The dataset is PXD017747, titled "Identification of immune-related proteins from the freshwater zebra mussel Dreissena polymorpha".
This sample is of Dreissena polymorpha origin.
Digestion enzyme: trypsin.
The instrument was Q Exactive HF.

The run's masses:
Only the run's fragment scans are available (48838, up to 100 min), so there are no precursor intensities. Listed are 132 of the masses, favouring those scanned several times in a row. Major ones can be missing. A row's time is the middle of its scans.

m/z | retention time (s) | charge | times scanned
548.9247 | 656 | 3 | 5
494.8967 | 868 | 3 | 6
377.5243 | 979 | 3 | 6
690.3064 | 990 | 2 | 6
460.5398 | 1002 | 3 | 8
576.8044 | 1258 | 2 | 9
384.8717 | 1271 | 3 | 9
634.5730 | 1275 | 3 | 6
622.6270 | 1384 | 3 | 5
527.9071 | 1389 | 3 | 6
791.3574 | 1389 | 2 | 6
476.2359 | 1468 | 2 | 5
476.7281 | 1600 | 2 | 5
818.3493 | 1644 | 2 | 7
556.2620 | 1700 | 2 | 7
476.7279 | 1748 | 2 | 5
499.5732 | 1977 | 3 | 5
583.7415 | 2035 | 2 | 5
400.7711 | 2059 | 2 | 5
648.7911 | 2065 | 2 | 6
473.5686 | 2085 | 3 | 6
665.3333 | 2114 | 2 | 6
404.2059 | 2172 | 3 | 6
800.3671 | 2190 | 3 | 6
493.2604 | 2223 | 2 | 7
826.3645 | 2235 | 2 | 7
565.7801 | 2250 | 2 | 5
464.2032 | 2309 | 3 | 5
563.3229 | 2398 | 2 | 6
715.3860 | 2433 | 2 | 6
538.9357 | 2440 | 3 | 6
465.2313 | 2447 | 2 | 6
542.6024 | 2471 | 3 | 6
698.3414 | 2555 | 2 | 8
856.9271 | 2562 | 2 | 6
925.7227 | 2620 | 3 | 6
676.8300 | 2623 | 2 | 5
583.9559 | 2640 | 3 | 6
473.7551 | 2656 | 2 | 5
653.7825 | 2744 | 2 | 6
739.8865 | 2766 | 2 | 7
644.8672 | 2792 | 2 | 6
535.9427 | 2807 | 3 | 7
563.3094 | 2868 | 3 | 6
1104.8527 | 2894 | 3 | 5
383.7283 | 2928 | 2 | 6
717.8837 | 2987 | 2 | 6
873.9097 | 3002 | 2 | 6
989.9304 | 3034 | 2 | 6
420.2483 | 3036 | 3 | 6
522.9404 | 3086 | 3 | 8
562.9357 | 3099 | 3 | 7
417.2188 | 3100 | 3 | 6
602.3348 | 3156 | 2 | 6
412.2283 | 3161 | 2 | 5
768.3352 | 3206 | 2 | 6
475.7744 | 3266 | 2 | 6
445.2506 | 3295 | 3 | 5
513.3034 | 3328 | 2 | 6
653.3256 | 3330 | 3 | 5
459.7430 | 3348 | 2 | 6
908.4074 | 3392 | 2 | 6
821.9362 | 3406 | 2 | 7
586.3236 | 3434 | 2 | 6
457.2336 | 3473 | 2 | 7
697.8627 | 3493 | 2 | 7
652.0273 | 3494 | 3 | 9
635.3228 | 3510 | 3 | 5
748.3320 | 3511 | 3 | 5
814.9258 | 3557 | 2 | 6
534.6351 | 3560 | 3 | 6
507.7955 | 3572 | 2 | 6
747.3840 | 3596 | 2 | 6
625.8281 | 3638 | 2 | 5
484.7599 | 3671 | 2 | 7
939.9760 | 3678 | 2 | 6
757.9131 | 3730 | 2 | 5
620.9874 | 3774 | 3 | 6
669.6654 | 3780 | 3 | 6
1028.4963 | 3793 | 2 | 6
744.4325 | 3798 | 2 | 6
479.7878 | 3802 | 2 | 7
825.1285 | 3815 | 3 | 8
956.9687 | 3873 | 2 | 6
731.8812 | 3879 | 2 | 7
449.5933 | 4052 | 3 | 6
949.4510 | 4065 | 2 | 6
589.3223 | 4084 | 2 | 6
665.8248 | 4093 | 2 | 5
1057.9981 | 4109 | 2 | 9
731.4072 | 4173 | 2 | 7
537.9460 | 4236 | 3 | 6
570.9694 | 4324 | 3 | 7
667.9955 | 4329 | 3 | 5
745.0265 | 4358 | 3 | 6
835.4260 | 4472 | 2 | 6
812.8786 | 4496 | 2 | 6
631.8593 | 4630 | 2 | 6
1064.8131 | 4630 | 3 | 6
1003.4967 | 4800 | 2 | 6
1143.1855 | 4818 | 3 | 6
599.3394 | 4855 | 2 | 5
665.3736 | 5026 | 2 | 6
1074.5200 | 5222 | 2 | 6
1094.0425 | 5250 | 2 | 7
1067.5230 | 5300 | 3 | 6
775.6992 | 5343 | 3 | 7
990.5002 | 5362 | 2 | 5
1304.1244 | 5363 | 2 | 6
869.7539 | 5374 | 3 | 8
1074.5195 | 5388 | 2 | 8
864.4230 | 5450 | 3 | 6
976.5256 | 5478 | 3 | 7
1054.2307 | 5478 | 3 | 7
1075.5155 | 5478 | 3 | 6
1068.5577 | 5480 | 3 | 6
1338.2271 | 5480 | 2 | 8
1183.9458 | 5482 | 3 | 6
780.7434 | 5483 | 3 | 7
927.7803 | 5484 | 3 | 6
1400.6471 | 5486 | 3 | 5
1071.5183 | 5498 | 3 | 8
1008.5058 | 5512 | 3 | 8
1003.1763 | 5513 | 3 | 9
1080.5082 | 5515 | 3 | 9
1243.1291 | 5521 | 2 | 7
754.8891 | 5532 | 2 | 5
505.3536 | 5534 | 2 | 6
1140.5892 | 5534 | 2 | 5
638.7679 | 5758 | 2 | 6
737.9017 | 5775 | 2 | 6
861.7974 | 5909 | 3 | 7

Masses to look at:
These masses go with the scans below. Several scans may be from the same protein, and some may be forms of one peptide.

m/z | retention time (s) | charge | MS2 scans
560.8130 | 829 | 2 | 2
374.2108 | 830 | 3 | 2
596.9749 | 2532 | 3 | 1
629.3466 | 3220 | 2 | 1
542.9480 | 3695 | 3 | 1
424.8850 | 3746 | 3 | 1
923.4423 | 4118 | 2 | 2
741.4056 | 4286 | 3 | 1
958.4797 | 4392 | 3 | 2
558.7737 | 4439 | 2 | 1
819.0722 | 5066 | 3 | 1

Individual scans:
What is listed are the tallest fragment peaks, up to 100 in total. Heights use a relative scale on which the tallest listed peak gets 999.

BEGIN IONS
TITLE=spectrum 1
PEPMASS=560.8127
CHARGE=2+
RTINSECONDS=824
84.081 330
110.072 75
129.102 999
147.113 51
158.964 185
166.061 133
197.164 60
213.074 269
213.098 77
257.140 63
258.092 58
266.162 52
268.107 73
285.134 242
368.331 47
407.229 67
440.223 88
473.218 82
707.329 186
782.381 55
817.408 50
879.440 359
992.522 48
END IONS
Top candidate: KLPC(cam)SKPYK
Posterior probability: 99%
From: Uncharacterized protein (DPMN_042641, A0A9D4CYZ4)
Peak annotations: y_1-H2O at 129.102 | y_7 at 879.440 | immonium K-NH3 at 84.081 | y_7(2+) at 440.223 | y_3 at 407.229 | y_6 at 782.381 | y_1 at 147.113 | y_8 at 992.522

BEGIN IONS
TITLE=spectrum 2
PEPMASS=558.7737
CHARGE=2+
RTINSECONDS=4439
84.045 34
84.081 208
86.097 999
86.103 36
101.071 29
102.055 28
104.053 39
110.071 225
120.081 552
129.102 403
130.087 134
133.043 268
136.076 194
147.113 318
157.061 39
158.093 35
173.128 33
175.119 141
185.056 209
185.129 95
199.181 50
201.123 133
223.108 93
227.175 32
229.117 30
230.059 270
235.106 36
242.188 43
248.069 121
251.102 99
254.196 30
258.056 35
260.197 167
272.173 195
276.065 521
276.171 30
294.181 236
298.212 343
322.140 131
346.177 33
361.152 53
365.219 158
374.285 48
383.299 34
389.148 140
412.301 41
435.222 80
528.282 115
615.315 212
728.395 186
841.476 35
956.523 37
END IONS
Top candidate: C(cam)DILSYAFK
Posterior probability: 99%
From: Beta-hexosaminidase (DPMN_038219, A0A9D4MGN2)
Peak annotations: immonium L/I at 86.097 | immonium F at 120.081 | b_2 at 276.065 | y_1-H2O at 129.102 | y_1 at 147.113 | a_1 at 133.043 | y_2 at 294.181 | y_5 at 615.315 | immonium K-NH3 at 84.081 | immonium Y at 136.076 | y_6 at 728.395 | y_3 at 365.219 | b_3 at 389.148 | y_1-NH3 at 130.087 | internal-LS at 201.123 | internal-SYA at 322.140 | a_2 at 248.069 | y_4 at 528.282 | internal-SY at 251.102 | internal-SY-CO at 223.108 | internal-LSYA at 435.222 | a_3 at 361.152 | internal-IL-CO at 199.181 | internal-YA at 235.106 | b_2-H2O at 258.056 | y_7 at 841.476 | internal-LS-CO at 173.128 | internal-IL at 227.175 | internal-DI at 229.117 | y_2-H2O at 276.171

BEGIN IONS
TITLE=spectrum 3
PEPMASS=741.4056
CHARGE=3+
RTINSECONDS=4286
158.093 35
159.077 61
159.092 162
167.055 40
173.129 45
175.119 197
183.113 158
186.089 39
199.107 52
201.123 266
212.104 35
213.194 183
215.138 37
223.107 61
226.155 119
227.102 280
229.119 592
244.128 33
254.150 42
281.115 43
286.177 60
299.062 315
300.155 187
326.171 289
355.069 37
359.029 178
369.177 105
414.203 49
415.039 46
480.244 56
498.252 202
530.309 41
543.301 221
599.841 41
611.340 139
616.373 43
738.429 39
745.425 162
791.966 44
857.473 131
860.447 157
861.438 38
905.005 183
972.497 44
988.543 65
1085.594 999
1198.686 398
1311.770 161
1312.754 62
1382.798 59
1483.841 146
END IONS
Top candidate: LDANPEVTAILPKDEAVTGLR
Posterior probability: 99%
From: Uncharacterized protein (DPMN_186676, A0A9D4I6R0)
Peak annotations: y_10 at 1085.594 | b_2 at 229.119 | y_11 at 1198.686 | internal-PEV at 326.171 | internal-PE at 227.102 | a_2 at 201.123 | y_10(2+) at 543.301 | internal-PEVTA at 498.252 | y_1 at 175.119 | b_3 at 300.155 | y_17(2+) at 905.005 | y_7 at 745.425 | y_12 at 1311.770 | y_8 at 860.447 | y_14 at 1483.841 | internal-PEVTAI at 611.340 | internal-PK at 226.155 | y_9 at 988.543 | internal-TG at 159.077 | internal-TAI at 286.177 | y_13 at 1382.798 | internal-PE-CO at 199.107 | b_4 at 414.203 | y_15(2+) at 791.966 | y_6 at 616.373 | y_11(2+) at 599.841 | internal-AN at 186.089 | y_1-NH3 at 158.093 | internal-NP at 212.104 | internal-KD at 244.128

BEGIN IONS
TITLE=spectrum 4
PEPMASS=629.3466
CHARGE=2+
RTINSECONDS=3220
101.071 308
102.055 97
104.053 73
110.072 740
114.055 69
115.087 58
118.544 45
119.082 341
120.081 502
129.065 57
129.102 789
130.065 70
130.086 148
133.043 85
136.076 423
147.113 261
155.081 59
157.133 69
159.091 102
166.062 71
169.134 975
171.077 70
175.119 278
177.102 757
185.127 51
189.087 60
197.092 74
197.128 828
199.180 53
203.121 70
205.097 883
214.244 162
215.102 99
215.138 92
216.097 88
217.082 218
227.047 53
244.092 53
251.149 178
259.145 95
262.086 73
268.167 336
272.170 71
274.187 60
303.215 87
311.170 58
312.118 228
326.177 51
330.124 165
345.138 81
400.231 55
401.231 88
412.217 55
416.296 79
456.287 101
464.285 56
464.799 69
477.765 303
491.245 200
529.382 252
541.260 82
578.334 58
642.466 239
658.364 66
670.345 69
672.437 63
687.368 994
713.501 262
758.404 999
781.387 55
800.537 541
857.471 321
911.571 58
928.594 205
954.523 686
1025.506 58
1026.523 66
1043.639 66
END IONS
Top candidate: GFVPVAPVNTEK
Posterior probability: 99%
From: AB hydrolase-1 domain-containing protein (DPMN_151802, A0A9D4FJ73)
Peak annotations: y_7 at 758.404 | y_6 at 687.368 | b_2 at 205.097 | y_1-H2O at 129.102 | a_2 at 177.102 | y_9 at 954.523 | immonium F at 120.081 | internal-PVA at 268.167 | y_8 at 857.471 | y_9(2+) at 477.765 | y_1 at 147.113 | y_4 at 491.245 | y_1-NH3 at 130.086 | immonium E at 102.055 | internal-PVNTE at 541.260 | internal-NTE at 345.138 | y_6-NH3 at 670.345 | internal-PVN at 311.170 | internal-PVAPV at 464.285 | internal-PVNT at 412.217

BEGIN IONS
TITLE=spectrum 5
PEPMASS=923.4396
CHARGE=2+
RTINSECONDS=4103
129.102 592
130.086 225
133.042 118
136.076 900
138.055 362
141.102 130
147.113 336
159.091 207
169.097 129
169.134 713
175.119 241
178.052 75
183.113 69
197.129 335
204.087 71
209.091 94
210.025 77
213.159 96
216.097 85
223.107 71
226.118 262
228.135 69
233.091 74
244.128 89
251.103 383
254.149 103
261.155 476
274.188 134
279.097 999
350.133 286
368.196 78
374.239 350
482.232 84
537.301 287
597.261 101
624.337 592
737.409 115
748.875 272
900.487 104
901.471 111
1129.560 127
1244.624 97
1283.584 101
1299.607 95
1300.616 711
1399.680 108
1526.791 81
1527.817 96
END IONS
Top candidate: YDAPVGNNDYISYLNK
Posterior probability: 99%
From: Uncharacterized protein (DPMN_186676, A0A9D4I6R0)
Peak annotations: b_2 at 279.097 | immonium Y at 136.076 | internal-PV-CO at 169.134 | y_11 at 1300.616 | y_1-H2O at 129.102 | y_5 at 624.337 | y_2 at 261.155 | a_2 at 251.103 | y_3 at 374.239 | y_1 at 147.113 | internal-PV at 197.129 | y_4 at 537.301 | b_3 at 350.133 | y_13(2+) at 748.875 | y_1-NH3 at 130.086 | internal-AP-CO at 141.102 | internal-AP at 169.097 | y_9 at 1129.560 | y_6 at 737.409 | y_12 at 1399.680 | y_7 at 900.487 | internal-PVG at 254.149 | internal-PVGNND at 597.261 | y_11-NH3 at 1283.584 | y_2-NH3 at 244.128 | internal-PVGNN at 482.232 | internal-LN at 228.135

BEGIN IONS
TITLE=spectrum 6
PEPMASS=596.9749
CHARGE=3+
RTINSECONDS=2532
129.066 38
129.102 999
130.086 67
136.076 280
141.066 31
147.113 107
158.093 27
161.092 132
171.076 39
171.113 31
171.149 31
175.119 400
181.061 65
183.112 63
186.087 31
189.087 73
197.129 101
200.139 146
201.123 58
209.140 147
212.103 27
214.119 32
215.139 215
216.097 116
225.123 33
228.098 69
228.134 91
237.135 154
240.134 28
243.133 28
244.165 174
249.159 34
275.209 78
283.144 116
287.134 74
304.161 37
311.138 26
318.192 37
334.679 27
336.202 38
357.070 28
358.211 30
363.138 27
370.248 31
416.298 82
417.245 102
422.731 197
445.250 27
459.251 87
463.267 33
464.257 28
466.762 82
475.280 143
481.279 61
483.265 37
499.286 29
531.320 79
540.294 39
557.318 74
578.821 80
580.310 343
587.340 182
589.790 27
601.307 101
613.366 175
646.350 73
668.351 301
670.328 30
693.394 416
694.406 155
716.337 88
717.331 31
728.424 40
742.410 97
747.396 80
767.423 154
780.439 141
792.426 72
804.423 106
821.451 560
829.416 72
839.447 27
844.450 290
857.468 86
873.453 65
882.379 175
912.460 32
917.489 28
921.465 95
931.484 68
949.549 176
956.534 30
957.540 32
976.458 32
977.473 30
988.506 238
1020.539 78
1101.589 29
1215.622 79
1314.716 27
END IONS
Top candidate: TSGTQVNLGSPTDDLKR
Posterior probability: 99%
From: Secreted protein (DPMN_052491, A0A9D4CLL1)
Peak annotations: y_1 at 175.119 | y_7 at 844.450 | y_9 at 988.506 | y_7(2+) at 422.731 | y_3-NH3(2+) at 200.139 | a_2 at 161.092 | y_3 at 416.298 | y_6 at 747.396 | y_4 at 531.320 | y_11 at 1215.622 | internal-GTQ at 287.134 | b_2 at 189.087 | y_5 at 646.350 | b_3-H2O at 228.098 | y_8 at 931.484 | b_2-H2O at 171.076 | y_10 at 1101.589 | y_1-NH3 at 158.093

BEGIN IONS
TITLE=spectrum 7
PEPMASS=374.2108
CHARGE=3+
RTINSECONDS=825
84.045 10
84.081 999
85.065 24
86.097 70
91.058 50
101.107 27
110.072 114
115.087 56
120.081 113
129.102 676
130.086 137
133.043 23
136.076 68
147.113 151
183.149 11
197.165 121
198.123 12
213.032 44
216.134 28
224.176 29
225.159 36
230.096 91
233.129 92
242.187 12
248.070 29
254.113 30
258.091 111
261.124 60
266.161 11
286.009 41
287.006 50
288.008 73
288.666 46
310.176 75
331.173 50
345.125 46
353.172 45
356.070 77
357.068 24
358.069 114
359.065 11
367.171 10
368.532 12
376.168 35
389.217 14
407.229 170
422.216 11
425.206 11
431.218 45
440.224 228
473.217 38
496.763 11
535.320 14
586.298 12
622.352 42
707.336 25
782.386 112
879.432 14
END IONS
The same neutral mass as scan 1, in a different charge state and at about the same time. Shared peaks include scan 1's y_1, y_3, y_6, y_7 and y_7(2+).
Top candidate: KLPC(cam)SKPYK
Posterior probability: 99%
From: Uncharacterized protein (DPMN_042641, A0A9D4CYZ4)
Peak annotations: immonium K-NH3 at 84.081 | y_1-H2O at 129.102 | y_7(2+) at 440.224 | y_3 at 407.229 | y_1 at 147.113 | y_1-NH3 at 130.086 | y_6 at 782.386 | y_2 at 310.176 | immonium L/I at 86.097 | immonium Y at 136.076 | internal-PC(cam)S at 345.125 | y_7-H2O(2+) at 431.218 | y_5 at 622.352 | internal-PC(cam)SK at 473.217 | b_2-NH3 at 225.159 | b_2-H2O at 224.176 | a_1 at 101.107 | immonium C(cam) at 133.043 | y_4 at 535.320 | y_3-H2O at 389.217 | y_7 at 879.432 | b_5 at 586.298 | b_2 at 242.187 | prec-NH3(3+) at 368.532 | y_8(2+) at 496.763

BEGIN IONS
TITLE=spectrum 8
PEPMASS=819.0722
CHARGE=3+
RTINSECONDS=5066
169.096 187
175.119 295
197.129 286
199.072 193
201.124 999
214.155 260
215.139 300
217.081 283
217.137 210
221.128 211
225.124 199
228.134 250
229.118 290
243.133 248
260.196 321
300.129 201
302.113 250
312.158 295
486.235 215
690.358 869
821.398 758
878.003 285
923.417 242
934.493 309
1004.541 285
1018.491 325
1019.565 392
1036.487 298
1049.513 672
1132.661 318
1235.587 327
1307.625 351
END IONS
Top candidate: TDKFGDATSIIAWDLMGNQMIK
Posterior probability: 90%
From: Uncharacterized protein (DPMN_186676, A0A9D4I6R0)
Peak annotations: internal-SI at 201.124 | y_6 at 690.358 | y_7 at 821.398 | y_9 at 1049.513 | y_10 at 1235.587 | b_10-H2O at 1018.491 | y_2 at 260.196 | y_8 at 934.493 | b_10 at 1036.487 | internal-DL at 229.118 | b_2 at 217.081 | internal-WD at 302.113 | b_9 at 923.417 | internal-IAWD at 486.235 | internal-GNQ at 300.129 | b_2-H2O at 199.072

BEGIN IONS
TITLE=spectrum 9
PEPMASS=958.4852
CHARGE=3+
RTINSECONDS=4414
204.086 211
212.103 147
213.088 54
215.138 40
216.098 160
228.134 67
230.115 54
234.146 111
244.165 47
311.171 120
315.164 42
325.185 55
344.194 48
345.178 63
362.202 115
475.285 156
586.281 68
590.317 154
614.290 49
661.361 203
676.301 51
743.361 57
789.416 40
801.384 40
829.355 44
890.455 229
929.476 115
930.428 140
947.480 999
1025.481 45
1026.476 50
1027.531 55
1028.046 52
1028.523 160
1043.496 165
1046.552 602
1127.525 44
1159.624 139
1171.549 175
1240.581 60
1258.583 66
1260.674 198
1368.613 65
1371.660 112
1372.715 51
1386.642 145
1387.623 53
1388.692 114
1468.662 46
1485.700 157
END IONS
Top candidate: STQNNFHTLQSQVQTLVGTQADLQSK
Posterior probability: 75%
Peak annotations: y_9 at 947.480 | y_10 at 1046.552 | y_8 at 890.455 | y_6 at 661.361 | y_12 at 1260.674 | b_10 at 1171.549 | b_9 at 1043.496 | internal-QS at 216.098 | y_10-H2O at 1028.523 | b_13 at 1485.700 | y_4 at 475.285 | y_5 at 590.317 | internal-TQ-H2O at 212.103 | b_12 at 1386.642 | y_11 at 1159.624 | y_3 at 362.202 | y_9-H2O at 929.476 | y_2 at 234.146 | b_10(2+) at 586.281 | internal-QV at 228.134 | b_11 at 1258.583 | b_12-H2O at 1368.613 | y_3-NH3 at 345.178 | b_11-H2O at 1240.581 | b_13(2+) at 743.361 | internal-TQ at 230.115 | b_9-NH3 at 1026.476 | y_3-H2O at 344.194 | b_13-NH3 at 1468.662 | b_9-H2O at 1025.481 | b_7 at 829.355 | internal-SQV at 315.164 | internal-TL at 215.138 | y_7 at 789.416

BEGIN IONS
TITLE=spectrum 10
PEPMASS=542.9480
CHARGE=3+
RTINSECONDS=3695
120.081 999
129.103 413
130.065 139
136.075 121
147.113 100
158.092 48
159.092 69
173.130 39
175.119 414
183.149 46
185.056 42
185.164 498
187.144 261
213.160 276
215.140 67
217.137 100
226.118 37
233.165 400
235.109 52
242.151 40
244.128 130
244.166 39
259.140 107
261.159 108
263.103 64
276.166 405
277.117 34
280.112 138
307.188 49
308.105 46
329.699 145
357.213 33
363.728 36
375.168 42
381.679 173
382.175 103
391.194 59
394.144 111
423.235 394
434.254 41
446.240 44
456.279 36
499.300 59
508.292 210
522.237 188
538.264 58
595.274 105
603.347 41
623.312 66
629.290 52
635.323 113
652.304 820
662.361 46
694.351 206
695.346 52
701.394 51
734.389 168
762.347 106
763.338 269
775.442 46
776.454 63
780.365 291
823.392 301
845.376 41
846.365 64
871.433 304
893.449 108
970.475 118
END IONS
Top candidate: VIKDFMIQGGDFTR
Posterior probability: 99%
From: Peptidyl-prolyl cis-trans isomerase (DPMN_109591, A0A9D4QN57)
Peak annotations: immonium F at 120.081 | y_6 at 652.304 | a_2 at 185.164 | y_1 at 175.119 | y_2 at 276.166 | y_3 at 423.235 | y_7 at 780.365 | b_2 at 213.160 | y_7-NH3 at 763.338 | internal-KDFM at 522.237 | y_7-H2O(2+) at 381.679 | b_6 at 734.389 | internal-KD at 244.128 | internal-DFM at 394.144 | y_8 at 893.449 | y_2-NH3 at 259.140 | y_7-H2O at 762.347 | y_5 at 595.274 | y_7-NH3(2+) at 382.175 | internal-DF at 263.103 | internal-KDF at 391.194 | y_4 at 538.264 | internal-DF-CO at 235.109 | y_1-NH3 at 158.092 | b_5 at 603.347 | internal-IQ at 242.151 | b_4 at 456.279 | internal-IKD at 357.213

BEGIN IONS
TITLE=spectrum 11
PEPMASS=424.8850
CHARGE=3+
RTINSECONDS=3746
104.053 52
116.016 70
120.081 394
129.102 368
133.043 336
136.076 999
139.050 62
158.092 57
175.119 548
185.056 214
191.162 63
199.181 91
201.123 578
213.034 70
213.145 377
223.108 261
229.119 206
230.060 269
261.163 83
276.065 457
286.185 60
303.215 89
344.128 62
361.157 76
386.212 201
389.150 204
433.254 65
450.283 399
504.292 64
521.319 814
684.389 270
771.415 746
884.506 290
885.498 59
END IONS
Relative to scan 2, this peptide measures about 156.10 Da heavier. Recurring here: that scan's b_2 and b_3. Moved by the same mass: that scan's y_1 to 303.215 (y_2 here), y_2 to 450.283 (y_3 here), y_3 to 521.319 (y_4 here), y_4 to 684.389 (y_5 here), y_5 to 771.415 (y_6 here).
Top candidate: C(cam)DILSYAFKR
Posterior probability: 99%
From: Beta-hexosaminidase (DPMN_038219, A0A9D4MGN2)
Peak annotations: immonium Y at 136.076 | y_4 at 521.319 | y_6 at 771.415 | internal-LS at 201.123 | y_1 at 175.119 | b_2 at 276.065 | y_3 at 450.283 | immonium F at 120.081 | a_1 at 133.043 | y_7 at 884.506 | y_5 at 684.389 | internal-DI at 229.119 | b_3 at 389.150 | y_6(2+) at 386.212 | y_2 at 303.215 | y_4(2+) at 261.163 | a_3 at 361.157 | y_3-NH3 at 433.254 | y_4-NH3 at 504.292 | y_2-NH3 at 286.185 | y_1-NH3 at 158.092

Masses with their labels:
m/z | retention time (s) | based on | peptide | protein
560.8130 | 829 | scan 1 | KLPC(cam)SKPYK | Uncharacterized protein (A0A9D4CYZ4)
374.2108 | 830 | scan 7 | KLPC(cam)SKPYK | Uncharacterized protein (A0A9D4CYZ4)
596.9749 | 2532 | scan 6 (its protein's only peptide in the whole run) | TSGTQVNLGSPTDDLKR | Secreted protein (A0A9D4CLL1) (rests on one peptide)
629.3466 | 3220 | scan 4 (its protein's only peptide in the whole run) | GFVPVAPVNTEK | AB hydrolase-1 domain-containing protein (A0A9D4FJ73) (rests on one peptide)
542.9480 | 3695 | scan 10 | VIKDFMIQGGDFTR | Peptidyl-prolyl cis-trans isomerase (A0A9D4QN57)
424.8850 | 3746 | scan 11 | C(cam)DILSYAFKR | Beta-hexosaminidase (A0A9D4MGN2)
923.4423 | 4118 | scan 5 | YDAPVGNNDYISYLNK | Uncharacterized protein (A0A9D4I6R0)
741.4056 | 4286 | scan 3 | LDANPEVTAILPKDEAVTGLR | Uncharacterized protein (A0A9D4I6R0)
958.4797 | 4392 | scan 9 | STQNNFHTLQSQVQTLVGTQADLQSK (uncertain) | -
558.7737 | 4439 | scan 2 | C(cam)DILSYAFK | Beta-hexosaminidase (A0A9D4MGN2)
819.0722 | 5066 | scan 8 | TDKFGDATSIIAWDLMGNQMIK | Uncharacterized protein (A0A9D4I6R0)

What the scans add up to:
- Scans 2 and 11: 2 peptides of Beta-hexosaminidase (DPMN_038219, A0A9D4MGN2). These scans cover residues 71-80 of its 559 residues.
- Scans 3, 5 and 8: 3 peptides of Uncharacterized protein (DPMN_186676, A0A9D4I6R0). These scans cover residues 677-698, 702-717 and 758-778 of its 932 residues.